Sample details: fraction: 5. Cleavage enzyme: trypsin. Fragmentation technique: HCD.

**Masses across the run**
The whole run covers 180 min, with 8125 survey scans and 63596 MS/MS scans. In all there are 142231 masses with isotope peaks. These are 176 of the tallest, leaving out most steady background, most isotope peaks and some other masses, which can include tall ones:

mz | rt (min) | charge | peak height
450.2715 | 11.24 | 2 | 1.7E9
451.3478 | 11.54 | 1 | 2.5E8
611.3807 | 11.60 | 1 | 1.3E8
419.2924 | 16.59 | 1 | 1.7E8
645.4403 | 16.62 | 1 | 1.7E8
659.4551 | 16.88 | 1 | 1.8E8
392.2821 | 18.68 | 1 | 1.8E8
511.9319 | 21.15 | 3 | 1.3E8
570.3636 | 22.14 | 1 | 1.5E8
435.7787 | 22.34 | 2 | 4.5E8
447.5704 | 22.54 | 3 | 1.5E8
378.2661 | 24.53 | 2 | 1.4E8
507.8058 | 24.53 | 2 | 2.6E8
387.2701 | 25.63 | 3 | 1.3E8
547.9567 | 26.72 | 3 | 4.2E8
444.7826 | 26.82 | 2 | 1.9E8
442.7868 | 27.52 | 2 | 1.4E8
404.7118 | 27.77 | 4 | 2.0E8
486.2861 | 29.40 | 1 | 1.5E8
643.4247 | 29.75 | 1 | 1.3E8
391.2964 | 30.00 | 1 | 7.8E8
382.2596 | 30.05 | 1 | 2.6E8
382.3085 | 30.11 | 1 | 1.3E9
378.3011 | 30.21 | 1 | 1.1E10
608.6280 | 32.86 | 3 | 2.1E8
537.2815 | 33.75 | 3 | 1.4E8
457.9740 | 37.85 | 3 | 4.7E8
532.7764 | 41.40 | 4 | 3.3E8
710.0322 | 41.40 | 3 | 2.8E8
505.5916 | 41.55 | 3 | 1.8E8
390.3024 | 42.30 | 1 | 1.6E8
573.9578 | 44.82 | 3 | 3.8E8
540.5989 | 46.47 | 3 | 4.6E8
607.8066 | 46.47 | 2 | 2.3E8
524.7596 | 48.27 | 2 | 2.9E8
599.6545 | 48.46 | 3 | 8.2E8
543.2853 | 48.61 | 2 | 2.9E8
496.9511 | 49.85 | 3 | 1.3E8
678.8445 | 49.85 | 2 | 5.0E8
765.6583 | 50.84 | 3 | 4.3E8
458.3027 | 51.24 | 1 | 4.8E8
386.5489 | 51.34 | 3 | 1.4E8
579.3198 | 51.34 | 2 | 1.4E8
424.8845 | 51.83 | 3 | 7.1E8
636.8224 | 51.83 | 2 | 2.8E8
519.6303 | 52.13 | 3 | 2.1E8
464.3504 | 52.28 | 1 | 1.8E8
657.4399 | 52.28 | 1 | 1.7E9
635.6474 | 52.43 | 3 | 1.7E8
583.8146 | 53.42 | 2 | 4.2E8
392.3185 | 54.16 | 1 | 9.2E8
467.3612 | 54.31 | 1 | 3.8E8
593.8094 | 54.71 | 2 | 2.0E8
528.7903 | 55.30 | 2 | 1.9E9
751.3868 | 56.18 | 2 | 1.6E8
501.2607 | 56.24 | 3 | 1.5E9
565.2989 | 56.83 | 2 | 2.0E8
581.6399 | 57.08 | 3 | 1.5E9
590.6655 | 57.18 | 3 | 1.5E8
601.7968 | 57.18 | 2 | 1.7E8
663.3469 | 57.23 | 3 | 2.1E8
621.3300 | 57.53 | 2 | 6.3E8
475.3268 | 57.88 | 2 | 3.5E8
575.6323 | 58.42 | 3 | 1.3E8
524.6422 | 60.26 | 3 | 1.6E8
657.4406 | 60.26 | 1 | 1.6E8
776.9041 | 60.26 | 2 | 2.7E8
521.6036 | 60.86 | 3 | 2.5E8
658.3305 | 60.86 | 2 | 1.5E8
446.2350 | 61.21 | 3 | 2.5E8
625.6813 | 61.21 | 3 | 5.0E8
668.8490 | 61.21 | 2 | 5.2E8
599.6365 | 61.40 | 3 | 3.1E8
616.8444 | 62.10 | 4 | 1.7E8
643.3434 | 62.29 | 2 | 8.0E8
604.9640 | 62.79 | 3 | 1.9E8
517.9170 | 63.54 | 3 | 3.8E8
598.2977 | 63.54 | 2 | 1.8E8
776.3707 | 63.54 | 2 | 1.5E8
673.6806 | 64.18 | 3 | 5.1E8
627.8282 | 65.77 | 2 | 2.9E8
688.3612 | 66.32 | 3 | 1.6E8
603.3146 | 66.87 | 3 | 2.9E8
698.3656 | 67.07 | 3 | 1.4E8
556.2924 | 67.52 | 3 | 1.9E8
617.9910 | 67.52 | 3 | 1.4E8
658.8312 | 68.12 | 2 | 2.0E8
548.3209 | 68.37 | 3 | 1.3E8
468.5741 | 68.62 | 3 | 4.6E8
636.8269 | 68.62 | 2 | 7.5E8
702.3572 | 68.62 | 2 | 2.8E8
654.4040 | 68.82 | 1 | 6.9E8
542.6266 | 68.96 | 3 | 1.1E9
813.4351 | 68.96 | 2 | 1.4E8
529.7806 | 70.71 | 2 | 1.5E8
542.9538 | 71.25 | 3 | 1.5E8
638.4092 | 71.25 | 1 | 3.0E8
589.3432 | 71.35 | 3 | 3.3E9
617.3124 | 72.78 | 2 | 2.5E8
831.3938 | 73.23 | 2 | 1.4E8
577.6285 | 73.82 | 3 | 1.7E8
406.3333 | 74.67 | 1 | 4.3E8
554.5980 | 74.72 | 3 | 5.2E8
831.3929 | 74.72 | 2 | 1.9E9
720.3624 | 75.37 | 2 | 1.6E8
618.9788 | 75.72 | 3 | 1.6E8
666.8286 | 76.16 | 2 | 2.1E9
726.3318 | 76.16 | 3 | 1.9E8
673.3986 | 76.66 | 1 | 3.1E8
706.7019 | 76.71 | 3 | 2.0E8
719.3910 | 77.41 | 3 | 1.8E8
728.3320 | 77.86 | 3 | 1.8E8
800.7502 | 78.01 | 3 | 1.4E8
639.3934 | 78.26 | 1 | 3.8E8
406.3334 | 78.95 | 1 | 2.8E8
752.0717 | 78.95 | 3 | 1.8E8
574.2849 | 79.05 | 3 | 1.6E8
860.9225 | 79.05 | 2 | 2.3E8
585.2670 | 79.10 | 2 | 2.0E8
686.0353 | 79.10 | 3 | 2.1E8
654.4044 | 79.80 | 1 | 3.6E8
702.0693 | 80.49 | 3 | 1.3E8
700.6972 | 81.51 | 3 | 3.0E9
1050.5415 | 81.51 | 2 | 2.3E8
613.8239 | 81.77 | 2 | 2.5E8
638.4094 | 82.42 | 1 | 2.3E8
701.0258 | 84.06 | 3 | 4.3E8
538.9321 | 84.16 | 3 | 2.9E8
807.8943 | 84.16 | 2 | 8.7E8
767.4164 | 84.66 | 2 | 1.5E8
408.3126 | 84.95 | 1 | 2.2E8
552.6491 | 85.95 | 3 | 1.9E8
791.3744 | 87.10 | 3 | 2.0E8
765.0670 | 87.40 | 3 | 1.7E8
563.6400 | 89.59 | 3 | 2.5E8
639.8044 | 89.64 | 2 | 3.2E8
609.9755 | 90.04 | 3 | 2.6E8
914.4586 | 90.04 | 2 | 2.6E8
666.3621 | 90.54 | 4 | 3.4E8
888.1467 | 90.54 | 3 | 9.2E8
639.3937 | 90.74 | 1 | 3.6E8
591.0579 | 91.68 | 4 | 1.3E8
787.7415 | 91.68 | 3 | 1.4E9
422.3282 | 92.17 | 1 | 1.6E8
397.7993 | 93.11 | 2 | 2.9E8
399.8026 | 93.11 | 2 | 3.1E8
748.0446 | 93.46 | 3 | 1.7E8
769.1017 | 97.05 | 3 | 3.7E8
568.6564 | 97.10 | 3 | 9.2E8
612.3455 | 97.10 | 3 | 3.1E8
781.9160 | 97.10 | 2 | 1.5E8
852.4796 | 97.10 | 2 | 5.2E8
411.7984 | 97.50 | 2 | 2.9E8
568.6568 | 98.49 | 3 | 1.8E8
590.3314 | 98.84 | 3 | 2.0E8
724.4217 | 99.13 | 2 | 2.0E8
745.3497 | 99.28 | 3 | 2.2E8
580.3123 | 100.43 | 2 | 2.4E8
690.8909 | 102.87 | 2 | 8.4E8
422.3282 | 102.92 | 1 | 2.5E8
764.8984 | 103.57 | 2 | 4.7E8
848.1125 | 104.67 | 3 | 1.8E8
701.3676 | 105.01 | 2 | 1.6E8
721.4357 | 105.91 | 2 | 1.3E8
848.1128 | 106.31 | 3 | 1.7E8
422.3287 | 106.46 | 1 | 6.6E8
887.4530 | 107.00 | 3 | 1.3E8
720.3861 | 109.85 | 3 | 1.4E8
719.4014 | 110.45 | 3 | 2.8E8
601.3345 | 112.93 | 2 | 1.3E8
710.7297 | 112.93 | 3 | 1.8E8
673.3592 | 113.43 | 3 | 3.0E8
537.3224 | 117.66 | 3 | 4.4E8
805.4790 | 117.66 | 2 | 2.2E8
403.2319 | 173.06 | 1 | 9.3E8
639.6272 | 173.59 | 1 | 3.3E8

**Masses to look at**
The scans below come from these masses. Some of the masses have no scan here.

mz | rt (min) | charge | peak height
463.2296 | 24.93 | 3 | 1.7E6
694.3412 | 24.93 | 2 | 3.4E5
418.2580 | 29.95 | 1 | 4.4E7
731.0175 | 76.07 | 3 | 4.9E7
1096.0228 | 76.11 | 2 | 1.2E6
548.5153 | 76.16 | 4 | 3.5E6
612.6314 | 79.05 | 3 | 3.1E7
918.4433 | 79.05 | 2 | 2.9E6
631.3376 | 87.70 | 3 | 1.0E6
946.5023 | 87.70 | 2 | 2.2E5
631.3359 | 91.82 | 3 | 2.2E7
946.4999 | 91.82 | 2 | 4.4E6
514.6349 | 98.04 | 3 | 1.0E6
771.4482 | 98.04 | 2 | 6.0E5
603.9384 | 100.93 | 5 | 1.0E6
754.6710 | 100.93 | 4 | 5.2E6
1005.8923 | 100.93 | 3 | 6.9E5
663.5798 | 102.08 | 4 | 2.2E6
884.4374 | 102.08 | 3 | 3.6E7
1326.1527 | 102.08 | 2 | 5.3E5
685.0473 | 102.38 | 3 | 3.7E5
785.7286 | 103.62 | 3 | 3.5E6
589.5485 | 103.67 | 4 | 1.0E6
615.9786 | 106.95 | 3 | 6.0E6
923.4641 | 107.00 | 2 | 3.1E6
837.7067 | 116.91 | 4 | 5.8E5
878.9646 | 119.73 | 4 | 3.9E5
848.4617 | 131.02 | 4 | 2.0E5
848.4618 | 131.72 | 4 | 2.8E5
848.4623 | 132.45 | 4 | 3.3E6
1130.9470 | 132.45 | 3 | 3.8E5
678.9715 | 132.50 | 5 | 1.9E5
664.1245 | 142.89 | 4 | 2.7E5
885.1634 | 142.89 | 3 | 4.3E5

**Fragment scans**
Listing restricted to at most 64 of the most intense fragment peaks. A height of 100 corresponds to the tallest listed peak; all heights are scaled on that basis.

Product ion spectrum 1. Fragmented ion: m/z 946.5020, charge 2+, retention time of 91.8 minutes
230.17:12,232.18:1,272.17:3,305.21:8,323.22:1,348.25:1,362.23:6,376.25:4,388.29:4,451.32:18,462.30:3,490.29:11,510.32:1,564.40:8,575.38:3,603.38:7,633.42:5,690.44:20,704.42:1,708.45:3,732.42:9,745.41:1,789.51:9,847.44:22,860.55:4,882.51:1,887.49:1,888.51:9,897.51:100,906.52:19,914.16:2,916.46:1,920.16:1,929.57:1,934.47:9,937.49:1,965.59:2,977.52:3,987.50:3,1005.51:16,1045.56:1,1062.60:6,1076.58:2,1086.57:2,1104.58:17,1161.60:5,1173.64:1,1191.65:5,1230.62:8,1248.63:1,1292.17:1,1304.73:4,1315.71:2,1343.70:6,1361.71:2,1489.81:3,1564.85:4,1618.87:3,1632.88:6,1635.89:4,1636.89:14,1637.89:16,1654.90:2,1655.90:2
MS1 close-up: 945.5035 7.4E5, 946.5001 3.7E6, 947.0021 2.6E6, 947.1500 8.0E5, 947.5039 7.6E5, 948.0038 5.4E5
Ions assigned: 305.21 is intact tag, 362.23 is b(1), 451.32 is y(1), 462.30 is a(2), 490.29 is b(2), 564.40 is y(2), 575.38 is a(3), 603.38 is b(3), 633.42 is y(3)-H3PO4, 690.44 is y(4)-H3PO4, 704.42 is a(4), 732.42 is b(4), 789.51 is y(5)-H3PO4, 847.44 is b(5), 860.55 is y(6)-H3PO4, 887.49 is y(5), 897.51 is prec-H3PO4++, 916.46 is b(6)-H2O, 934.47 is b(6), 937.49 is prec-H2O++, 977.52 is a(7), 987.50 is b(7)-H2O, 1005.51 is b(7), 1045.56 is y(7), 1062.60 is y(8)-H3PO4, 1076.58 is a(8), 1086.57 is b(8)-H2O, 1104.58 is b(8), 1161.60 is b(9), 1191.65 is y(9)-H3PO4, 1230.62 is b(10)-H3PO4, 1304.73 is y(10)-H3PO4, 1343.70 is b(11)-H3PO4
Suggested sequence: (tmtpro)-GQLEDSAVGS(ph)LK(tmtpro) 99%

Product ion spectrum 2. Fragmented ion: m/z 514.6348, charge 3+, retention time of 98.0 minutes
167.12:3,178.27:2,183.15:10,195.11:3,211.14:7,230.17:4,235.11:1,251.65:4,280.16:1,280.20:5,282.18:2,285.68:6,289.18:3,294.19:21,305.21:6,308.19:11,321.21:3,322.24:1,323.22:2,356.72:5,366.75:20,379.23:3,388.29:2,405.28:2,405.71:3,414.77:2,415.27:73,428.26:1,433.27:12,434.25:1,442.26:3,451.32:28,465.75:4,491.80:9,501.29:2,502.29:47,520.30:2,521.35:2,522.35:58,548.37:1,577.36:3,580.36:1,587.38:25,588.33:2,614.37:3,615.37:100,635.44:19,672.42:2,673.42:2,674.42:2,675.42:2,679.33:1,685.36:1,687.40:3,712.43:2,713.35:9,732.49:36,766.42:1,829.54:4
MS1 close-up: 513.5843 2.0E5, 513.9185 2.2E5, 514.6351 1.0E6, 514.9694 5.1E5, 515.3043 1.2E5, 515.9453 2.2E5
Ions assigned: 167.12 is internal PP-CO, 183.15 is internal LP-CO, 195.11 is internal PP, 211.14 is internal LP, 282.18 is internal PLA, 305.21 is intact tag, 308.19 is internal LPP, 366.75 is y(4)++, 379.23 is internal PPLA, 405.28 is a(1), 415.27 is y(5)++, 433.27 is b(1), 451.32 is y(1), 502.29 is b(2)-H3PO4, 522.35 is y(2), 615.37 is b(3)-H3PO4, 635.44 is y(3), 685.36 is a(3), 712.43 is b(4)-H3PO4, 713.35 is b(3), 732.49 is y(4), 829.54 is y(5)
Suggested sequence: (tmtpro)-QS(ph)LPPLAK(tmtpro) 99%

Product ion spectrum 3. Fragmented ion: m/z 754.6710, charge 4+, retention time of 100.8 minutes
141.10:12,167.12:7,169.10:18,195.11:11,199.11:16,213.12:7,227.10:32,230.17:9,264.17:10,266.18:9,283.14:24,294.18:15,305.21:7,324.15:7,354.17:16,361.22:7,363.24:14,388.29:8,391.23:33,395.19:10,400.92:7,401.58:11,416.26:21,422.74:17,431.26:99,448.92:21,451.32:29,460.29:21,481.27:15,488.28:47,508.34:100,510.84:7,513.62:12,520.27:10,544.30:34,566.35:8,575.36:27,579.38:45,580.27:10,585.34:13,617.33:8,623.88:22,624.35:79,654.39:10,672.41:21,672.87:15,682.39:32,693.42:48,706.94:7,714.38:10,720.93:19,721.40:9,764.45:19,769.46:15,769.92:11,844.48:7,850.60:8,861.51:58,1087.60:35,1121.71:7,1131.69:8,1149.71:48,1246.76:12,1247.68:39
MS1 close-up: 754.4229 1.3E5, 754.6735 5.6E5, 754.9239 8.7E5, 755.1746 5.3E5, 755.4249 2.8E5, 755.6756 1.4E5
Ions assigned: 141.10 is internal PA-CO, 167.12 is internal PP-CO, 169.10 is internal PA, 195.11 is internal PP, 199.11 is internal EP-CO, 227.10 is internal EP, 283.14 is internal PAN, 294.18 is internal PPV, 305.21 is intact tag, 324.15 is internal EPP, 354.17 is internal PANA, 391.23 is internal PPPV, 395.19 is internal PEPA, 422.74 is y(6)-NH3++, 431.26 is y(6)++, 451.32 is y(1), 488.28 is internal PPPPV, 508.34 is y(2), 510.84 is b(4)-H3PO4++, 520.27 is internal PPVPE, 544.30 is y(8)++, 575.36 is b(5)-H3PO4++, 579.38 is y(3), 580.27 is internal PEPANA, 585.34 is internal PPPPPV, 617.33 is internal PPPVPE, 623.88 is b(6)-H3PO4++, 624.35 is b(5)++, 672.41 is b(7)-H3PO4++, 672.87 is b(6)++, 693.42 is y(4), 720.93 is b(8)-H3PO4++, 721.40 is b(7)++, 764.45 is y(5), 769.46 is b(9)-H3PO4++, 769.92 is b(8)++, 844.48 is y(6)-NH3, 850.60 is b(2), 861.51 is y(6), 1087.60 is y(8), 1149.71 is b(5)-H3PO4, 1246.76 is b(6)-H3PO4, 1247.68 is b(5)
Suggested sequence: (tmtpro)-LK(tmtpro)S(ph)TEPPPPPPVPEPANAGK(tmtpro) 80%; else (tmtpro)-LK(tmtpro)ST(ph)EPPPPPPVPEPANAGK(tmtpro) 20%
Positional isomers that this scan does not fully resolve.

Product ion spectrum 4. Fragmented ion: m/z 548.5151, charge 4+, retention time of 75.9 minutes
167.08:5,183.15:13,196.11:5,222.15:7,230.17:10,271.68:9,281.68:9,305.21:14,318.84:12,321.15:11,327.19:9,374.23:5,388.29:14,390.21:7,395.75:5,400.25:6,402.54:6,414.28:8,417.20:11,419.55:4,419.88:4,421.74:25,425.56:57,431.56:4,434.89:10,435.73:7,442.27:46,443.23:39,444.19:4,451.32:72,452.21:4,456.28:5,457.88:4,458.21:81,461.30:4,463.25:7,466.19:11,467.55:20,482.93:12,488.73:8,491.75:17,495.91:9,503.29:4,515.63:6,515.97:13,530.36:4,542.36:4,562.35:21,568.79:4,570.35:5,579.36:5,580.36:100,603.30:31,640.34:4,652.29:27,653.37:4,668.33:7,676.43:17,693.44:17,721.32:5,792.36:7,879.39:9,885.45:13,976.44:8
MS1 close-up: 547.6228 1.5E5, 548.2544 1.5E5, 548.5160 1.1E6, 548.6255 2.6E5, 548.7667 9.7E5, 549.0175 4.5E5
Ions assigned: 281.68 is y(2)-H2O++, 305.21 is intact tag, 327.19 is b(3)++, 395.75 is y(4)++, 414.28 is a(1), 442.27 is b(1), 443.23 is b(5)-H3PO4++, 451.32 is y(1), 491.75 is b(6)-H3PO4++, 562.35 is y(2)-H2O, 568.79 is b(8)-H3PO4++, 580.36 is y(2), 652.29 is b(9)-H3PO4++, 653.37 is b(3), 693.44 is y(3), 885.45 is b(5)-H3PO4
Suggested sequence: (tmtpro)-HPNYS(ph)PPGS(ph)PIEK(tmtpro) 99%

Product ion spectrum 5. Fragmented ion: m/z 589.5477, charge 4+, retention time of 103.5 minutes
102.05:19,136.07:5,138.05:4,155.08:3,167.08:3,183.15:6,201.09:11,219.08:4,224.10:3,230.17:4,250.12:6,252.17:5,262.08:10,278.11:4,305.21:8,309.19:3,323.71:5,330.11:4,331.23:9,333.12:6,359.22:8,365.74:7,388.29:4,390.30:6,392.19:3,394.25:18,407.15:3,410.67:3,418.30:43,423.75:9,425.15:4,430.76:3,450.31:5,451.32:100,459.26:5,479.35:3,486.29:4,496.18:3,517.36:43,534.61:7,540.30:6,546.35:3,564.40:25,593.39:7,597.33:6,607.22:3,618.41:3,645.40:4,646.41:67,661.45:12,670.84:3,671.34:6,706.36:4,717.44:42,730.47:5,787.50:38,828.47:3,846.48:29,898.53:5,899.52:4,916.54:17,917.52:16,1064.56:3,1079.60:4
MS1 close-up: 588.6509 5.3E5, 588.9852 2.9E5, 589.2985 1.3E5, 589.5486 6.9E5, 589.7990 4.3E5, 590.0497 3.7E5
Ions assigned: 102.05 is E immonium, 136.07 is Y immonium, 201.09 is internal EA, 219.08 is internal AM(ox), 250.12 is internal NY-CO, 262.08 is internal M(ox)N, 278.11 is internal NY, 305.21 is intact tag, 331.23 is y(3)++, 333.12 is internal AM(ox)N, 365.74 is y(4)-H3PO4++, 390.30 is a(1), 394.25 is y(5)-H3PO4++, 407.15 is internal NYE, 418.30 is b(1), 425.15 is internal M(ox)NY, 451.32 is y(1), 496.18 is internal AM(ox)NY, 517.36 is b(2), 540.30 is y(7)-H3PO4++, 564.40 is y(2), 597.33 is y(8)-H3PO4++, 618.41 is a(3), 646.41 is b(3), 661.45 is y(3), 670.84 is y(9)-H3PO4++, 706.36 is y(10)-H3PO4++, 717.44 is b(4), 730.47 is y(4)-H3PO4, 787.50 is y(5)-H3PO4, 828.47 is b(5)-H2O, 846.48 is b(5), 899.52 is b(6)-H2O, 916.54 is y(6)-H3PO4, 917.52 is b(6), 1064.56 is b(7), 1079.60 is y(7)-H3PO4
Suggested sequence: (tmtpro)-IVEAEAM(ox)NYEGS(ph)PIK(tmtpro) 99%

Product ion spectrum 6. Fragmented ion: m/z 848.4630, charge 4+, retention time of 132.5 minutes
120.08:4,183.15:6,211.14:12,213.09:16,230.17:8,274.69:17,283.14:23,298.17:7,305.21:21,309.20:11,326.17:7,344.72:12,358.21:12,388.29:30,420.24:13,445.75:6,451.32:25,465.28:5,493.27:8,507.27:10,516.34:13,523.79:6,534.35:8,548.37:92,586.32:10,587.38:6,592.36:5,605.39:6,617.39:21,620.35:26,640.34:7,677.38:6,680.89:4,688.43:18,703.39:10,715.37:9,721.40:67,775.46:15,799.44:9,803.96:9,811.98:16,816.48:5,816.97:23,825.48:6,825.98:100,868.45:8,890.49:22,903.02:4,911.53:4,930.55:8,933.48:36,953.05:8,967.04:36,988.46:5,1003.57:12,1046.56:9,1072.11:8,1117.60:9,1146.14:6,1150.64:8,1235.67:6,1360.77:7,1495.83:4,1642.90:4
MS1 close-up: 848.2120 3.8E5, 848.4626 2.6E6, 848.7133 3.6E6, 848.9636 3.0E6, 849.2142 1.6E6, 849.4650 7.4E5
Ions assigned: 120.08 is F immonium, 183.15 is internal PL-CO, 211.14 is internal PL, 213.09 is internal PD, 274.69 is y(2)++, 283.14 is internal PGQ, 305.21 is intact tag, 309.20 is y(3)-H3PO4++, 326.17 is internal PDI, 344.72 is y(4)-H3PO4++, 358.21 is internal PLF, 420.24 is b(1), 445.75 is y(6)-H3PO4++, 451.32 is y(1), 493.27 is internal PGQPL, 507.27 is b(2), 516.34 is internal TK(tmtpro)-H2O, 534.35 is internal TK(tmtpro), 548.37 is y(2), 586.32 is internal PLFLD, 587.38 is internal K(tmtpro)PG, 592.36 is a(3), 605.39 is internal ATK(tmtpro), 617.39 is y(3)-H3PO4, 620.35 is b(3), 640.34 is internal PGQPLF, 680.89 is y(10)-H3PO4++, 688.43 is y(4)-H3PO4, 703.39 is b(4)-H2O, 715.37 is y(3), 721.40 is b(4), 775.46 is y(5)-H3PO4, 816.97 is b(10)-H2O++, 825.98 is b(10)++, 890.49 is y(6)-H3PO4, 903.02 is b(12)++, 930.55 is internal PDIATK(tmtpro), 933.48 is b(6), 967.04 is b(13)++, 988.46 is y(6), 1003.57 is y(7)-H3PO4, 1046.56 is b(7), 1072.11 is b(15)++, 1117.60 is b(8), 1150.64 is y(8)-H3PO4, 1360.77 is y(10)-H3PO4, 1642.90 is y(13)-H3PO4
Suggested sequence: (tmtpro)-DSITPDIATK(tmtpro)PGQPLFLDSAS(ph)PK(tmtpro) 99%

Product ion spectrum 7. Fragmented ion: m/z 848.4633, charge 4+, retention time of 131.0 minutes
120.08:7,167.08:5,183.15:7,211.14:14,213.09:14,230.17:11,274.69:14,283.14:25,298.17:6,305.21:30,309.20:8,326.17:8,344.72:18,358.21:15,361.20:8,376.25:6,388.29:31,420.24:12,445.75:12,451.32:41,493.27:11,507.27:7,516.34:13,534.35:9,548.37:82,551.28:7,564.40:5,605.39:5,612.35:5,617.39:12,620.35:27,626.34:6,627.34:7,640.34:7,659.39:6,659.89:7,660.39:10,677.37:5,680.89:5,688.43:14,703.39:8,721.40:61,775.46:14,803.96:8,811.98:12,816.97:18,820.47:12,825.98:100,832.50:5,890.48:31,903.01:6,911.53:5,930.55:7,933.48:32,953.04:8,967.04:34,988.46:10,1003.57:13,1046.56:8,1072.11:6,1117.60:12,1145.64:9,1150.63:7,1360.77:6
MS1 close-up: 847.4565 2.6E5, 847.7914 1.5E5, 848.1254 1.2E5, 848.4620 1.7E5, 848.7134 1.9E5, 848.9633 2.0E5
The same precursor as scan 6. Recurring here: scan 6's b(10)++, b(12)++, b(13)++, b(15)++, y(1), y(2), y(2)++ and y(6).
Ions assigned: 120.08 is F immonium, 183.15 is internal PL-CO, 211.14 is internal PL, 213.09 is internal PD, 274.69 is y(2)++, 283.14 is internal PGQ, 305.21 is intact tag, 309.20 is y(3)-H3PO4++, 326.17 is internal PDI, 344.72 is y(4)-H3PO4++, 358.21 is internal PLF, 420.24 is b(1), 445.75 is y(6)-H3PO4++, 451.32 is y(1), 493.27 is internal PGQPL, 507.27 is b(2), 516.34 is internal TK(tmtpro)-H2O, 534.35 is internal TK(tmtpro), 548.37 is y(2), 551.28 is y(7)++, 605.39 is internal ATK(tmtpro), 617.39 is y(3)-H3PO4, 620.35 is b(3), 640.34 is internal PGQPLF, 680.89 is y(10)-H3PO4++, 688.43 is y(4)-H3PO4, 703.39 is b(4)-H2O, 721.40 is b(4), 775.46 is y(5)-H3PO4, 816.97 is b(10)-H2O++, 825.98 is b(10)++, 890.48 is y(6)-H3PO4, 903.01 is b(12)++, 930.55 is internal PDIATK(tmtpro), 933.48 is b(6), 967.04 is b(13)++, 988.46 is y(6), 1003.57 is y(7)-H3PO4, 1046.56 is b(7), 1072.11 is b(15)++, 1117.60 is b(8), 1145.64 is b(16)++, 1150.63 is y(8)-H3PO4, 1360.77 is y(10)-H3PO4
Suggested sequence: (tmtpro)-DSITPDIATK(tmtpro)PGQPLFLDSAS(ph)PK(tmtpro) 99%

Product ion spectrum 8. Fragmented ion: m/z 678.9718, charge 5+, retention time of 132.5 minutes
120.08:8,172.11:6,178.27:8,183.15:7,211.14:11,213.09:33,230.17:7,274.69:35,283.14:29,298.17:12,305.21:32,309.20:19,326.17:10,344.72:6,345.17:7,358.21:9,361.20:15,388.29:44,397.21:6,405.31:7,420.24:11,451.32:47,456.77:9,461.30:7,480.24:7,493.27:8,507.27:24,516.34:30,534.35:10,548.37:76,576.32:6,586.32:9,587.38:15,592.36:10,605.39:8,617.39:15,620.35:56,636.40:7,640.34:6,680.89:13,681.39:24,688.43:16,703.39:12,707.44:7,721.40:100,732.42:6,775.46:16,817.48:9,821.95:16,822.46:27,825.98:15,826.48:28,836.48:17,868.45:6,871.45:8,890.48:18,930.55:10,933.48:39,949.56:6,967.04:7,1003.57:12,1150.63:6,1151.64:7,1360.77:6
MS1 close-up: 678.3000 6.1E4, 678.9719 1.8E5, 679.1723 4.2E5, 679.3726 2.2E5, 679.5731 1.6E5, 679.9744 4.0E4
Same neutral mass as scan 6, in a different charge state and at about the same time. Recurring here: scan 6's b(3), b(4), b(6), b(10)++, b(13)++, y(1), y(2) and y(2)++.
Ions assigned: 120.08 is F immonium, 183.15 is internal PL-CO, 211.14 is internal PL, 213.09 is internal PD, 274.69 is y(2)++, 283.14 is internal PGQ, 305.21 is intact tag, 309.20 is y(3)-H3PO4++, 326.17 is internal PDI, 344.72 is y(4)-H3PO4++, 358.21 is internal PLF, 397.21 is internal PDIA, 420.24 is b(1), 451.32 is y(1), 493.27 is internal PGQPL, 507.27 is b(2), 516.34 is internal TK(tmtpro)-H2O, 534.35 is internal TK(tmtpro), 548.37 is y(2), 586.32 is internal PLFLD, 587.38 is internal K(tmtpro)PG, 592.36 is a(3), 605.39 is internal ATK(tmtpro), 617.39 is y(3)-H3PO4, 620.35 is b(3), 640.34 is internal PGQPLF, 680.89 is y(10)-H3PO4++, 688.43 is y(4)-H3PO4, 703.39 is b(4)-H2O, 721.40 is b(4), 775.46 is y(5)-H3PO4, 821.95 is y(13)-H3PO4++, 822.46 is y(13)-H3PO4++ iso1, 825.98 is b(10)++, 826.48 is b(10)++ iso1, 890.48 is y(6)-H3PO4, 930.55 is internal PDIATK(tmtpro), 933.48 is b(6), 967.04 is b(13)++, 1003.57 is y(7)-H3PO4, 1150.63 is y(8)-H3PO4, 1151.64 is y(8)-H3PO4 iso1, 1360.77 is y(10)-H3PO4
Suggested sequence: (tmtpro)-DSITPDIATK(tmtpro)PGQPLFLDSAS(ph)PK(tmtpro) 99%

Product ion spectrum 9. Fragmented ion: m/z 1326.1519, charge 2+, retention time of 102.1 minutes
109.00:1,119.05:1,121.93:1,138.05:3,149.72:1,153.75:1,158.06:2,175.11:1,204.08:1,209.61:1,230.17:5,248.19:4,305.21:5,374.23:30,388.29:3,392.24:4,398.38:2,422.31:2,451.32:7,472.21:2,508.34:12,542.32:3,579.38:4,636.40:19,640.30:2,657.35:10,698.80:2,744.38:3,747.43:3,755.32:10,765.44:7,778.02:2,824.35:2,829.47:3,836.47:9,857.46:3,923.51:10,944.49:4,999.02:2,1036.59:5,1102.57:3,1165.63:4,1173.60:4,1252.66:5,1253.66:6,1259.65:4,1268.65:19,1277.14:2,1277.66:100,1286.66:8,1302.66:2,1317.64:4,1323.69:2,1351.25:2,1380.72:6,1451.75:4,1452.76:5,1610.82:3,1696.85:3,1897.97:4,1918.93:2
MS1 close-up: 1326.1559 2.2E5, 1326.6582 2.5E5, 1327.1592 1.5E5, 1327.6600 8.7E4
Ions assigned: 305.21 is intact tag, 451.32 is y(1), 472.21 is b(1), 508.34 is y(2), 542.32 is b(3)-H3PO4, 579.38 is y(3), 636.40 is y(4), 640.30 is b(3), 657.35 is b(4)-H3PO4, 744.38 is b(5)-H3PO4, 747.43 is y(5)-H2O, 755.32 is b(4), 765.44 is y(5), 824.35 is b(5)-H2O, 836.47 is y(6), 857.46 is b(6)-H3PO4, 923.51 is y(7), 944.49 is b(7)-H3PO4, 1036.59 is y(8), 1102.57 is b(9)-H3PO4, 1165.63 is y(9), 1173.60 is b(10)-H3PO4, 1252.66 is y(10), 1253.66 is y(10) iso1, 1317.64 is prec-NH3++, 1323.69 is y(11), 1380.72 is y(12), 1451.75 is y(13), 1452.76 is y(13) iso1, 1696.85 is y(16)
Suggested sequence: (tmtpro)-S(ph)PADSLSSAAGASELSAEGAGK(tmtpro) 98%

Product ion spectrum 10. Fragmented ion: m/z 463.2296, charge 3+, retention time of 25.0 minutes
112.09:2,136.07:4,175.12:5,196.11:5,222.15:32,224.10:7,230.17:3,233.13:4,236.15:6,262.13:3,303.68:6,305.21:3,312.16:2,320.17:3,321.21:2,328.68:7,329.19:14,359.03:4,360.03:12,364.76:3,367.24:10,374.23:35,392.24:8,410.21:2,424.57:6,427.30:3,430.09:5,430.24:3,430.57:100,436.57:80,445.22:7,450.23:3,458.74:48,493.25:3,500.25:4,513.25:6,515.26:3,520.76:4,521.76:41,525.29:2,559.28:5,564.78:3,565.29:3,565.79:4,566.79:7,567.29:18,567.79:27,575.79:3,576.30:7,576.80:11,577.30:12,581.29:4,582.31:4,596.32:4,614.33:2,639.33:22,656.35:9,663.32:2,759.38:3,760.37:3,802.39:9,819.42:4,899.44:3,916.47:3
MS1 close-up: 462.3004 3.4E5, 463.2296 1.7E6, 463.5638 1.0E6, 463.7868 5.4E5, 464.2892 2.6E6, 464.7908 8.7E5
Ions assigned: 112.09 is R-NH3 immonium, 136.07 is Y immonium, 175.12 is y(1), 305.21 is intact tag, 312.16 is y(3)-NH3, 320.17 is y(7)-NH3++, 328.68 is y(7)++, 329.19 is y(3), 410.21 is y(8)++, 430.57 is prec-H3PO4+++, 450.23 is y(9)-NH3++, 458.74 is y(9)++, 525.29 is y(5)-NH3, 582.31 is y(6)-NH3, 639.33 is y(7)-NH3, 656.35 is y(7), 802.39 is y(8)-NH3, 819.42 is y(8), 899.44 is y(9)-NH3, 916.47 is y(9)
Suggested sequence: (tmtpro)-S(ph)PYGGGRPGR 99%

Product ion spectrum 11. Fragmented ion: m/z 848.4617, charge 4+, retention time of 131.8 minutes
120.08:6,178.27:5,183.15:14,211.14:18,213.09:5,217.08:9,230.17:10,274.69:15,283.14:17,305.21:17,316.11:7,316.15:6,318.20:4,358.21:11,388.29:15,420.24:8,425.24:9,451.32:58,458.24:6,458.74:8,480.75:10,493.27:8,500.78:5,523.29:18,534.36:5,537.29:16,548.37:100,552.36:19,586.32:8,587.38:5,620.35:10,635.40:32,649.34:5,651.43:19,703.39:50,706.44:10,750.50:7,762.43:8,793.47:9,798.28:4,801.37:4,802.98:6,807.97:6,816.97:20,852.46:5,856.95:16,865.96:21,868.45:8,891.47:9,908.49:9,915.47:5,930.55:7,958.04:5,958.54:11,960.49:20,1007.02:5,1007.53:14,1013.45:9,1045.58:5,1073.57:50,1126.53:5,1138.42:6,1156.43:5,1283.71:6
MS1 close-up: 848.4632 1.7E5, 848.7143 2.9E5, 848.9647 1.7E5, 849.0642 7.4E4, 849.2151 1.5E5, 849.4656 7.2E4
The same neutral mass as scan 8, in a different charge state. A modification may sit on another residue here, which would move the fragments between the two sites. Shared peaks include that scan's b(1), b(3), y(1), y(2) and y(2)++.
Ions assigned: 120.08 is F immonium, 183.15 is internal PL-CO, 211.14 is internal PL, 213.09 is internal PD, 274.69 is y(2)++, 283.14 is internal PGQ, 305.21 is intact tag, 316.15 is internal LDS, 318.20 is y(3)++, 358.21 is internal PLF, 420.24 is b(1), 451.32 is y(1), 493.27 is internal PGQPL, 534.36 is internal TK(tmtpro), 548.37 is y(2), 586.32 is internal PLFLD, 587.38 is internal K(tmtpro)PG, 620.35 is b(3), 635.40 is y(3), 703.39 is b(4)-H3PO4, 706.44 is y(4), 793.47 is y(5), 801.37 is b(4), 816.97 is b(10)-H3PO4++, 856.95 is b(10)-H2O++, 865.96 is b(10)++, 891.47 is y(6)-NH3, 908.49 is y(6), 915.47 is b(6)-H3PO4, 930.55 is internal PDIATK(tmtpro), 958.04 is b(13)-H3PO4++, 958.54 is b(13)-H3PO4++ iso1, 1007.02 is b(13)++, 1013.45 is b(6), 1126.53 is b(7)
Suggested sequence: (tmtpro)-DSIT(ph)PDIATK(tmtpro)PGQPLFLDSASPK(tmtpro) 98%

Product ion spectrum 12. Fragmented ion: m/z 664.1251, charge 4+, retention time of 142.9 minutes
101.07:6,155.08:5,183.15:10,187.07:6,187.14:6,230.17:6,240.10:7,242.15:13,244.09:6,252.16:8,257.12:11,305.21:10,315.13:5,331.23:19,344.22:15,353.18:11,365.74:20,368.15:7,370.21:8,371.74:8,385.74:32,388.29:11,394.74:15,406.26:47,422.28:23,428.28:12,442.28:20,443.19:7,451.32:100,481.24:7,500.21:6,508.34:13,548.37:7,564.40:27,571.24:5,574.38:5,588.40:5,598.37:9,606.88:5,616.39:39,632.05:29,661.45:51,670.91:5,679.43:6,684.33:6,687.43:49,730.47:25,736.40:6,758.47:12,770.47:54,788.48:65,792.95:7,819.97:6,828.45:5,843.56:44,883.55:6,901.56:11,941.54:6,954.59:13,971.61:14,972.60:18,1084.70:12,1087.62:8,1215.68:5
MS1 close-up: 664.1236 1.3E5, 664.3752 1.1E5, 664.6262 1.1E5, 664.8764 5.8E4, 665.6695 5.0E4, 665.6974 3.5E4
Ions assigned: 101.07 is Q immonium, 187.07 is internal AD, 242.15 is internal QL, 244.09 is internal DQ, 257.12 is internal QQ, 305.21 is intact tag, 315.13 is internal ADQ, 331.23 is y(3)++, 365.74 is y(4)-H3PO4++, 370.21 is internal QQL, 406.26 is b(1), 422.28 is y(5)-H3PO4++, 443.19 is internal ADQQ, 451.32 is y(1), 500.21 is internal DQQQ, 564.40 is y(2), 588.40 is a(3), 606.88 is y(8)-H3PO4++, 616.39 is b(3), 661.45 is y(3), 670.91 is y(9)-H3PO4++, 687.43 is b(4), 730.47 is y(4)-H3PO4, 770.47 is b(5)-H2O, 788.48 is b(5), 828.45 is y(4), 843.56 is y(5)-H3PO4, 883.55 is b(6)-H2O, 901.56 is b(6), 941.54 is y(5), 954.59 is b(7)-H2O, 971.61 is y(6)-H3PO4, 972.60 is b(7), 1084.70 is y(7)-H3PO4, 1087.62 is b(8), 1215.68 is b(9)
Suggested sequence: (tmtpro)-TPLATIADQQQLQLS(ph)PLK(tmtpro) 99%

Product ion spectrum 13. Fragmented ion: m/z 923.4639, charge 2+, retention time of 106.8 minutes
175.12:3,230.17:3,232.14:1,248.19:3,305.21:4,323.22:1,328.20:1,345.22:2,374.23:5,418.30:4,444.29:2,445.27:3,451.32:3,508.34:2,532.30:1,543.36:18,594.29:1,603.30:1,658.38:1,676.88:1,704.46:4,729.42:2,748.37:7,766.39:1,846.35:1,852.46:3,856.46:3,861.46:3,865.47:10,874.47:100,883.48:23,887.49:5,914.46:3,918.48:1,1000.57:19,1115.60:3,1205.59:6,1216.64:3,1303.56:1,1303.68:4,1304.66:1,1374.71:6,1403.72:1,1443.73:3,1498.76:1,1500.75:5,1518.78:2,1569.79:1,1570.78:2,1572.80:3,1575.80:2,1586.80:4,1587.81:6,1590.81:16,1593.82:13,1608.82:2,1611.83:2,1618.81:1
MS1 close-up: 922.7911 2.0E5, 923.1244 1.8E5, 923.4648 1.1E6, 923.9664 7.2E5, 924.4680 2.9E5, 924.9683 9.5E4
Ions assigned: 175.12 is y(1), 232.14 is y(2), 305.21 is intact tag, 328.20 is y(3)-NH3, 345.22 is y(3), 444.29 is y(4), 445.27 is b(2)-H3PO4, 532.30 is b(3)-H3PO4, 543.36 is y(5), 658.38 is y(6), 729.42 is y(7), 748.37 is b(5)-H3PO4, 846.35 is b(5), 861.46 is b(6)-H3PO4, 874.47 is prec-H3PO4++, 887.49 is y(9), 914.46 is prec-H2O++, 918.48 is b(7)-H3PO4, 1000.57 is y(10), 1115.60 is y(11), 1205.59 is b(10)-H3PO4, 1216.64 is y(12), 1303.56 is b(10), 1303.68 is y(13), 1304.66 is b(11)-H3PO4, 1374.71 is y(14), 1403.72 is b(12)-H3PO4
Suggested sequence: (tmtpro)-S(ph)ASTDLGTADVVLGR 99%

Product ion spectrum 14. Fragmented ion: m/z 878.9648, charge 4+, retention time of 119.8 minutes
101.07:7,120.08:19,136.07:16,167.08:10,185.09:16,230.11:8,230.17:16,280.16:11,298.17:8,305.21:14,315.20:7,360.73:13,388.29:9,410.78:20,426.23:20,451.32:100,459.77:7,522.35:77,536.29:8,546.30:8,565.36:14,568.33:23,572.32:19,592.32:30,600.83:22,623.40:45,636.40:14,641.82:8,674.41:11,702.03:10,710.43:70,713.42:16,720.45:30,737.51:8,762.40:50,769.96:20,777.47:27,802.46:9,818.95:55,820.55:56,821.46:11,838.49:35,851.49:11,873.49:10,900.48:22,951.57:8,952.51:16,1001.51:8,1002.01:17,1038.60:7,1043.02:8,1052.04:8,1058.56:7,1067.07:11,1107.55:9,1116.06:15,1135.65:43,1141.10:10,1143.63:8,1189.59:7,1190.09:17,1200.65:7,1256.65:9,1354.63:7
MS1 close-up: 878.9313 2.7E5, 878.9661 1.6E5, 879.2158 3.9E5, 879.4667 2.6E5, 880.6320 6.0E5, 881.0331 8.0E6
Ions assigned: 101.07 is Q immonium, 120.08 is F immonium, 136.07 is Y immonium, 167.08 is internal PS-H2O, 185.09 is internal PS, 230.11 is internal TQ, 280.16 is internal PSL-H2O, 298.17 is internal PSL, 305.21 is intact tag, 410.78 is b(2)-H3PO4++, 426.23 is internal PSLQ, 451.32 is y(1), 459.77 is b(2)++, 522.35 is y(2), 568.33 is y(8)++, 572.32 is b(4)++, 592.32 is b(5)-NH3++, 600.83 is b(5)++, 623.40 is y(3), 710.43 is y(4), 713.42 is b(8)-H3PO4++, 737.51 is b(1), 762.40 is b(8)++, 769.96 is b(9)-H3PO4++, 818.95 is b(9)++, 820.55 is b(2)-H3PO4, 821.46 is y(5)-NH3, 838.49 is y(5), 851.49 is b(10)-H3PO4++, 900.48 is b(10)++, 951.57 is y(6), 952.51 is b(12)-H3PO4++, 1001.51 is b(12)++, 1002.01 is b(12)++ iso1, 1038.60 is y(7), 1043.02 is b(13)-H2O++, 1052.04 is b(13)++, 1067.07 is b(14)-H3PO4++, 1107.55 is b(14)-NH3++, 1116.06 is b(14)++, 1135.65 is y(8), 1143.63 is b(4), 1189.59 is b(15)++, 1190.09 is b(15)++ iso1, 1200.65 is b(5)
Suggested sequence: (tmtpro)-K(tmtpro)T(ph)PQGPPEIYSDTQFPSLQSTAK(tmtpro) 99%

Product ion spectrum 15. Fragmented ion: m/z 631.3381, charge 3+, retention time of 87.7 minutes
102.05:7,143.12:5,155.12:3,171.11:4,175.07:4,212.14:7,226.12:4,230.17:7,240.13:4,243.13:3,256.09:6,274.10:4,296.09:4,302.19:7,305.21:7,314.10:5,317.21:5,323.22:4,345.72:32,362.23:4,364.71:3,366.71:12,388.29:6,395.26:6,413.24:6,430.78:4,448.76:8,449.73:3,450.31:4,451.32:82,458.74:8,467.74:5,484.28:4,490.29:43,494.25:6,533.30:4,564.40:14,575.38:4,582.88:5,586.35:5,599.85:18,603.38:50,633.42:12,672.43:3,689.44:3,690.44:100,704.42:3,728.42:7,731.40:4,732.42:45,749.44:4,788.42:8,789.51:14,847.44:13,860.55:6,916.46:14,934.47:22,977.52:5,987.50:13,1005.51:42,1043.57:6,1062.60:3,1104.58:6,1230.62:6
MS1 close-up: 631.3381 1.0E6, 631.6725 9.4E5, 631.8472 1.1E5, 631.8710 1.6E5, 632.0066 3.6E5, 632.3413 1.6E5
Same neutral mass as scan 1, in a different charge state, but 4 min earlier. The peaks in common include scan 1's b(3), b(4), b(5), b(6), b(7), b(8), y(1) and y(2).
Ions assigned: 102.05 is E immonium, 143.12 is internal AV-CO, 171.11 is internal AV, 243.13 is internal LE, 256.09 is internal DSA-H2O, 274.10 is internal DSA, 305.21 is intact tag, 317.21 is y(3)-H3PO4++, 345.72 is y(4)-H3PO4++, 362.23 is b(1), 395.26 is y(5)-H3PO4++, 430.78 is y(6)-H3PO4++, 451.32 is y(1), 490.29 is b(2), 564.40 is y(2), 575.38 is a(3), 586.35 is b(3)-NH3, 603.38 is b(3), 633.42 is y(3)-H3PO4, 690.44 is y(4)-H3PO4, 704.42 is a(4), 731.40 is y(3), 732.42 is b(4), 788.42 is y(4), 789.51 is y(5)-H3PO4, 847.44 is b(5), 860.55 is y(6)-H3PO4, 916.46 is b(6)-H2O, 934.47 is b(6), 977.52 is a(7), 987.50 is b(7)-H2O, 1005.51 is b(7), 1062.60 is y(8)-H3PO4, 1104.58 is b(8), 1230.62 is b(10)-H3PO4
Suggested sequence: (tmtpro)-GQLEDSAVGS(ph)LK(tmtpro) 99%

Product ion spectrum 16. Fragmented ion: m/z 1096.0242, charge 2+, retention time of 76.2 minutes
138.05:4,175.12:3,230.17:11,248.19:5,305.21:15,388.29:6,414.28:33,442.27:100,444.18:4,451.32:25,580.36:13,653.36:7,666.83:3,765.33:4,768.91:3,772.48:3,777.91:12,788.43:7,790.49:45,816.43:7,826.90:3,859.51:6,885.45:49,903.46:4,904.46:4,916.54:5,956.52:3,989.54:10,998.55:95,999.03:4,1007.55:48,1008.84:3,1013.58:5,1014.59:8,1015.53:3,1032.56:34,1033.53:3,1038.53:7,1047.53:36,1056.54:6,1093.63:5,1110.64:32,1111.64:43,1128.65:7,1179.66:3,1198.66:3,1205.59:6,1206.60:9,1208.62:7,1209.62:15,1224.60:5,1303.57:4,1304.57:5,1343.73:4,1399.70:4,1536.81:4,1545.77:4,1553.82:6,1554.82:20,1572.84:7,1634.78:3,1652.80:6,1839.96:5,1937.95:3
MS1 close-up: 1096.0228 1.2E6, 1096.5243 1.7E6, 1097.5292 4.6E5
Same neutral mass as scan 4, at another charge and at about the same time. Recurring here: that scan's b(1), b(3), y(1) and y(2).
Ions assigned: 305.21 is intact tag, 414.28 is a(1), 442.27 is b(1), 451.32 is y(1), 580.36 is y(2), 653.36 is b(3), 772.48 is y(4)-H2O, 788.43 is a(4), 790.49 is y(4), 816.43 is b(4), 859.51 is y(5)-H3PO4, 885.45 is b(5)-H3PO4, 916.54 is y(6)-H3PO4, 1013.58 is y(7)-H3PO4, 1110.64 is y(8)-H3PO4, 1111.64 is y(8)-H3PO4 iso1, 1208.62 is y(8), 1303.57 is b(9)-H3PO4, 1304.57 is b(9)-H3PO4 iso1
Suggested sequence: (tmtpro)-HPNYS(ph)PPGS(ph)PIEK(tmtpro) 99%

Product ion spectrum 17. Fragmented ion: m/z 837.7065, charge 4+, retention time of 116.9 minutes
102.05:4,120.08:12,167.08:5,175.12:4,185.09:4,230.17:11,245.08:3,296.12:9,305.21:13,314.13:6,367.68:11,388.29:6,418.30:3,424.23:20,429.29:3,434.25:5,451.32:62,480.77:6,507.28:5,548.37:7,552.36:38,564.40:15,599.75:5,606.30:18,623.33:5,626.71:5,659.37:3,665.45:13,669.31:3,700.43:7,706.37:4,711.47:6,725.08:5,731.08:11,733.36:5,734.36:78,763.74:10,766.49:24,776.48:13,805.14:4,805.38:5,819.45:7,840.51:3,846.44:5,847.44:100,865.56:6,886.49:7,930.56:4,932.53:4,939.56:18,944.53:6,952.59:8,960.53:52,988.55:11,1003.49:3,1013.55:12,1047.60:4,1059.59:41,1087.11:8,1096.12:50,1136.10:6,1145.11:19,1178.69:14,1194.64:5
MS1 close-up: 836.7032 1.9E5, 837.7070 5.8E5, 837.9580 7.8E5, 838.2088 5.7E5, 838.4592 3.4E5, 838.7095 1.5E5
Ions assigned: 102.05 is E immonium, 167.08 is internal PS-H2O, 185.09 is internal PS, 296.12 is internal PSE-H2O, 305.21 is intact tag, 314.13 is internal PSE, 434.25 is b(1), 451.32 is y(1), 552.36 is y(2), 606.30 is b(3), 659.37 is y(12)+++, 665.45 is y(3), 706.37 is a(4), 734.36 is b(4), 763.74 is y(15)+++, 766.49 is y(4), 819.45 is a(5), 840.51 is y(10)-H3PO4++, 847.44 is b(5), 865.56 is y(5), 932.53 is a(6), 939.56 is y(12)-H3PO4++, 944.53 is internal PSEPTK(tmtpro), 952.59 is y(6), 960.53 is b(6), 988.55 is y(12)++, 1047.60 is y(14)-H3PO4++, 1059.59 is b(7), 1096.12 is y(15)-H3PO4++, 1136.10 is y(15)-H2O++, 1145.11 is y(15)++, 1178.69 is y(8), 1194.64 is y(16)++
Suggested sequence: (tmtpro)-EGDQLIVPSEPTK(tmtpro)S(ph)PESVTLTK(tmtpro) 98%

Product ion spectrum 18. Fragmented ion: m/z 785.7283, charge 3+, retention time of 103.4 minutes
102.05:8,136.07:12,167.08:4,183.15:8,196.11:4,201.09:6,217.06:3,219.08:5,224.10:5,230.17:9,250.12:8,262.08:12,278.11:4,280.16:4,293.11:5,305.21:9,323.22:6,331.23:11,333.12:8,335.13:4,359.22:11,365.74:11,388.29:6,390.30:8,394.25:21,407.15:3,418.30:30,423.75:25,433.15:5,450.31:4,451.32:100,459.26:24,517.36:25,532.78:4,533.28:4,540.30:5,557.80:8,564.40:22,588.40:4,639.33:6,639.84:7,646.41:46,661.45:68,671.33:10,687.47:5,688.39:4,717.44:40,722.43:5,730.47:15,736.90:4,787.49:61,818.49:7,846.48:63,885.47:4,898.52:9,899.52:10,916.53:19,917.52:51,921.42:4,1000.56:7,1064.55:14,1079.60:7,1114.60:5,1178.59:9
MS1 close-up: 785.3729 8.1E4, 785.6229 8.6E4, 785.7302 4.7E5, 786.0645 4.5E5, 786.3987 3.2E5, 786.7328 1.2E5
Same neutral mass as scan 5, in a different charge state and at about the same time. The peaks in common include scan 5's b(4), b(5), b(6), b(7), y(1), y(2), y(3) and y(3)++.
Ions assigned: 102.05 is E immonium, 136.07 is Y immonium, 201.09 is internal EA, 219.08 is internal AM(ox), 250.12 is internal NY-CO, 262.08 is internal M(ox)N, 278.11 is internal NY, 293.11 is internal YE, 305.21 is intact tag, 331.23 is y(3)++, 333.12 is internal AM(ox)N, 365.74 is y(4)-H3PO4++, 390.30 is a(1), 394.25 is y(5)-H3PO4++, 407.15 is internal NYE, 418.30 is b(1), 451.32 is y(1), 517.36 is b(2), 540.30 is y(7)-H3PO4++, 564.40 is y(2), 646.41 is b(3), 661.45 is y(3), 717.44 is b(4), 730.47 is y(4)-H3PO4, 787.49 is y(5)-H3PO4, 818.49 is a(5), 846.48 is b(5), 885.47 is y(5), 916.53 is y(6)-H3PO4, 917.52 is b(6), 1000.56 is b(7)-CH4SO, 1064.55 is b(7), 1079.60 is y(7)-H3PO4, 1114.60 is b(8)-CH4SO, 1178.59 is b(8)
Suggested sequence: (tmtpro)-IVEAEAM(ox)NYEGS(ph)PIK(tmtpro) 99%

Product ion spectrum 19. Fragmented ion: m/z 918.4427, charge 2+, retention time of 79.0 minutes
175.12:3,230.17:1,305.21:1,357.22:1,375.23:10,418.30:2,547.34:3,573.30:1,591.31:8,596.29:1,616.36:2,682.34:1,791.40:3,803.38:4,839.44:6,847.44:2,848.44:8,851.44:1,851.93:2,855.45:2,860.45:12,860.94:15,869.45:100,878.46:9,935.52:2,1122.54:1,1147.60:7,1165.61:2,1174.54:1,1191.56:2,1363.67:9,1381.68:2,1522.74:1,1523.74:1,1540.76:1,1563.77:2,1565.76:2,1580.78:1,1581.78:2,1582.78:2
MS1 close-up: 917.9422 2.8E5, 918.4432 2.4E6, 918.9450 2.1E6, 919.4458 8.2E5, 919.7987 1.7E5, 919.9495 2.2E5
Ions assigned: 175.12 is y(1), 305.21 is intact tag, 357.22 is y(3)-H2O, 375.23 is y(3), 418.30 is b(1), 547.34 is b(2), 573.30 is y(5)-H2O, 591.31 is y(5), 596.29 is y(10)-H3PO4++, 616.36 is b(3)-H3PO4, 682.34 is b(9)-H3PO4++, 803.38 is y(7), 869.45 is prec-H3PO4++, 935.52 is b(5)-H3PO4, 1122.54 is y(9), 1147.60 is b(7)-H3PO4, 1191.56 is y(10)-H3PO4, 1363.67 is b(9)-H3PO4
Suggested sequence: (tmtpro)-LES(ph)YRPDTDLSR 99%

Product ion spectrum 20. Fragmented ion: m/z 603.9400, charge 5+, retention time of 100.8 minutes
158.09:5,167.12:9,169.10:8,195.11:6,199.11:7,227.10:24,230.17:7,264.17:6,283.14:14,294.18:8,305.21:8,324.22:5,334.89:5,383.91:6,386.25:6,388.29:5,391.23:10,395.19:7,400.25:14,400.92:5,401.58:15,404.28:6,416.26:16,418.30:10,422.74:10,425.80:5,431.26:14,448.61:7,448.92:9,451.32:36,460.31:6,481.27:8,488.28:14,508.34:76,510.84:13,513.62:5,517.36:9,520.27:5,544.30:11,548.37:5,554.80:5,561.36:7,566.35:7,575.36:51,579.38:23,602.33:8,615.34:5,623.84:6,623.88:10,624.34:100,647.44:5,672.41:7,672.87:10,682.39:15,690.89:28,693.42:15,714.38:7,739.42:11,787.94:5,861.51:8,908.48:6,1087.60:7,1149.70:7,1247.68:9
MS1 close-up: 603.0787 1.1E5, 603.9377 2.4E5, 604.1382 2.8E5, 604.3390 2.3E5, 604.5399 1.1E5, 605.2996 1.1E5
Ions assigned: 167.12 is internal PP-CO, 169.10 is internal PA, 195.11 is internal PP, 199.11 is internal EP-CO, 227.10 is internal EP, 283.14 is internal PAN, 294.18 is internal PPV, 305.21 is intact tag, 391.23 is internal PPPV, 395.19 is internal PEPA, 418.30 is b(1), 422.74 is y(6)-NH3++, 425.80 is b(2)++, 431.26 is y(6)++, 451.32 is y(1), 460.31 is b(3)-H3PO4++, 488.28 is internal PPPPV, 508.34 is y(2), 510.84 is b(4)-H3PO4++, 520.27 is internal PPVPE, 544.30 is y(8)++, 575.36 is b(5)-H3PO4++, 579.38 is y(3), 615.34 is b(5)-H2O++, 623.88 is b(6)-H3PO4++, 624.34 is b(5)++, 672.41 is b(7)-H3PO4++, 672.87 is b(6)++, 690.89 is y(11)++, 693.42 is y(4), 739.42 is y(12)++, 787.94 is y(13)++, 861.51 is y(6), 1087.60 is y(8), 1149.70 is b(5)-H3PO4, 1247.68 is b(5)
Suggested sequence: (tmtpro)-LK(tmtpro)S(ph)TEPPPPPPVPEPANAGK(tmtpro) 95%; else (tmtpro)-LK(tmtpro)ST(ph)EPPPPPPVPEPANAGK(tmtpro) 5%
Positional isomers that this scan does not fully resolve.

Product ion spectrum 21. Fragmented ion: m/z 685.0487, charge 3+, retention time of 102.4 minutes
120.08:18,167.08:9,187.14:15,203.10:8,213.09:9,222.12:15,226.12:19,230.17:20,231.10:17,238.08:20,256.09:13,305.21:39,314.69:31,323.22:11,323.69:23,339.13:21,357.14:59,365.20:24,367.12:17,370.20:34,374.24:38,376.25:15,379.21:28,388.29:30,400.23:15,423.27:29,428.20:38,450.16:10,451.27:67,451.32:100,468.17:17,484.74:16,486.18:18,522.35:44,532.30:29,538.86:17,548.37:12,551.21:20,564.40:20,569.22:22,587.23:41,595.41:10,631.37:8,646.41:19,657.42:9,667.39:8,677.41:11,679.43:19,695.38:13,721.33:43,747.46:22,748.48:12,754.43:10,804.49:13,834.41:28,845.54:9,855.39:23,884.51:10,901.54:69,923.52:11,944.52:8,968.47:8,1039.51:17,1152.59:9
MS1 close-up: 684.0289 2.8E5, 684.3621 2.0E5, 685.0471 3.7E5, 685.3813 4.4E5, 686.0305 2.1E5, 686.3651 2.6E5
Ions assigned: 305.21 is intact tag, 374.24 is y(4)++, 376.25 is b(1), 451.27 is y(6)++, 451.32 is y(1), 522.35 is y(2), 532.30 is b(3)-H3PO4, 747.46 is y(4), 804.49 is y(5), 855.39 is b(5), 884.51 is y(6)-NH3, 901.54 is y(6), 968.47 is b(6), 1039.51 is b(7), 1152.59 is b(8)
Suggested sequence: (tmtpro)-ASS(ph)PQLALPGPQAK(tmtpro) 85%; else (tmtpro)-AS(ph)SPQLALPGPQAK(tmtpro) 10%
Positional isomers that this scan does not fully resolve.

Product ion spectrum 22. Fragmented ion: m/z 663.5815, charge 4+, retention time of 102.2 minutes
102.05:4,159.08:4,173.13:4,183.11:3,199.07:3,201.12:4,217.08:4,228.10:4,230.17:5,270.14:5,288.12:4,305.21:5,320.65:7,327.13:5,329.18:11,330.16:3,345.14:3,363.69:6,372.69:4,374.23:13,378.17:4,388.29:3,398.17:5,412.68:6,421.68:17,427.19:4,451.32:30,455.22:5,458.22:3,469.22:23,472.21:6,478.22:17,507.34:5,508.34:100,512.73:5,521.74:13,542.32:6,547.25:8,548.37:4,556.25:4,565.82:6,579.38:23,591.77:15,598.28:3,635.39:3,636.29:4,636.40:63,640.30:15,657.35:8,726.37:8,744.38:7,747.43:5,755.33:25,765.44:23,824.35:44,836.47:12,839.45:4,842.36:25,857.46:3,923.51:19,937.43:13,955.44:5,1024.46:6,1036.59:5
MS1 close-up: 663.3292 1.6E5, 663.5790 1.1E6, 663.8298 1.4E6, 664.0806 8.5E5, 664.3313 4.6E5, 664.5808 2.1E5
Same neutral mass as scan 9, at another charge and at about the same time. Recurring here: scan 9's y(1), y(2), y(3), y(4), y(5), y(6), y(7) and y(8).
Ions assigned: 102.05 is E immonium, 159.08 is internal SA, 173.13 is internal SL-CO, 183.11 is internal SL-H2O, 199.07 is internal SE-H2O, 201.12 is internal SL, 217.08 is internal SE, 288.12 is internal ASE, 305.21 is intact tag, 330.16 is internal SEL, 345.14 is internal GASE, 451.32 is y(1), 472.21 is b(1), 508.34 is y(2), 542.32 is b(3)-H3PO4, 579.38 is y(3), 636.40 is y(4), 640.30 is b(3), 657.35 is b(4)-H3PO4, 744.38 is b(5)-H3PO4, 747.43 is y(5)-H2O, 755.33 is b(4), 765.44 is y(5), 824.35 is b(5)-H2O, 836.47 is y(6), 842.36 is b(5), 857.46 is b(6)-H3PO4, 923.51 is y(7), 937.43 is b(6)-H2O, 955.44 is b(6), 1024.46 is b(7)-H2O, 1036.59 is y(8)
Suggested sequence: (tmtpro)-S(ph)PADSLSSAAGASELSAEGAGK(tmtpro) 99%

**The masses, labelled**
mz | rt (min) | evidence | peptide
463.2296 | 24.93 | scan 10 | (tmtpro)-S(ph)PYGGGRPGR
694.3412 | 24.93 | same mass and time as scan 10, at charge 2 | (tmtpro)-S(ph)PYGGGRPGR
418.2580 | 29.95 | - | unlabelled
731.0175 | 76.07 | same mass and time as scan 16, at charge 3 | (tmtpro)-HPNYS(ph)PPGS(ph)PIEK(tmtpro)
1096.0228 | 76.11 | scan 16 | (tmtpro)-HPNYS(ph)PPGS(ph)PIEK(tmtpro)
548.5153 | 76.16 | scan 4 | (tmtpro)-HPNYS(ph)PPGS(ph)PIEK(tmtpro)
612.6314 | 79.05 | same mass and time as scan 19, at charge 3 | (tmtpro)-LES(ph)YRPDTDLSR
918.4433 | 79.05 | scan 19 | (tmtpro)-LES(ph)YRPDTDLSR
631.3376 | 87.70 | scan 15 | (tmtpro)-GQLEDSAVGS(ph)LK(tmtpro)
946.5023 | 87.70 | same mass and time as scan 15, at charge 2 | (tmtpro)-GQLEDSAVGS(ph)LK(tmtpro)
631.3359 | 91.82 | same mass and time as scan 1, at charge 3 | (tmtpro)-GQLEDSAVGS(ph)LK(tmtpro)
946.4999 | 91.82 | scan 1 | (tmtpro)-GQLEDSAVGS(ph)LK(tmtpro)
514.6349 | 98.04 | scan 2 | (tmtpro)-QS(ph)LPPLAK(tmtpro)
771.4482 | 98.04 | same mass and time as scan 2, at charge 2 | (tmtpro)-QS(ph)LPPLAK(tmtpro)
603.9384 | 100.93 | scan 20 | (tmtpro)-LK(tmtpro)S(ph)TEPPPPPPVPEPANAGK(tmtpro) (site uncertain)
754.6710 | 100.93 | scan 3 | (tmtpro)-LK(tmtpro)S(ph)TEPPPPPPVPEPANAGK(tmtpro) (site uncertain)
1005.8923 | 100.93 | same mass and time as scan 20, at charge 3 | (tmtpro)-LK(tmtpro)S(ph)TEPPPPPPVPEPANAGK(tmtpro) (site uncertain)
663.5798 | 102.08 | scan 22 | (tmtpro)-S(ph)PADSLSSAAGASELSAEGAGK(tmtpro)
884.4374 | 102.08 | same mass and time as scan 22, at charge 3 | (tmtpro)-S(ph)PADSLSSAAGASELSAEGAGK(tmtpro)
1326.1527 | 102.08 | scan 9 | (tmtpro)-S(ph)PADSLSSAAGASELSAEGAGK(tmtpro)
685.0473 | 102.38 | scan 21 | (tmtpro)-ASS(ph)PQLALPGPQAK(tmtpro) (site uncertain)
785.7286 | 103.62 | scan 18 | (tmtpro)-IVEAEAM(ox)NYEGS(ph)PIK(tmtpro)
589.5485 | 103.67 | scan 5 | (tmtpro)-IVEAEAM(ox)NYEGS(ph)PIK(tmtpro)
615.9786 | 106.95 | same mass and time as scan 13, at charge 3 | (tmtpro)-S(ph)ASTDLGTADVVLGR
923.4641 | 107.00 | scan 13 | (tmtpro)-S(ph)ASTDLGTADVVLGR
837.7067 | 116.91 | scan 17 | (tmtpro)-EGDQLIVPSEPTK(tmtpro)S(ph)PESVTLTK(tmtpro)
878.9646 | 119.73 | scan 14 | (tmtpro)-K(tmtpro)T(ph)PQGPPEIYSDTQFPSLQSTAK(tmtpro)
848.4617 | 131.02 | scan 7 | (tmtpro)-DSITPDIATK(tmtpro)PGQPLFLDSAS(ph)PK(tmtpro)
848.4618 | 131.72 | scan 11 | (tmtpro)-DSIT(ph)PDIATK(tmtpro)PGQPLFLDSASPK(tmtpro)
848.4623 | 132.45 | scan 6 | (tmtpro)-DSITPDIATK(tmtpro)PGQPLFLDSAS(ph)PK(tmtpro)
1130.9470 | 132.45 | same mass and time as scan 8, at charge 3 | (tmtpro)-DSITPDIATK(tmtpro)PGQPLFLDSAS(ph)PK(tmtpro)
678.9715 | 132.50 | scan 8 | (tmtpro)-DSITPDIATK(tmtpro)PGQPLFLDSAS(ph)PK(tmtpro)
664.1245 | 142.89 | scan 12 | (tmtpro)-TPLATIADQQQLQLS(ph)PLK(tmtpro)
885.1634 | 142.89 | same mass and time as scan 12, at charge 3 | (tmtpro)-TPLATIADQQQLQLS(ph)PLK(tmtpro)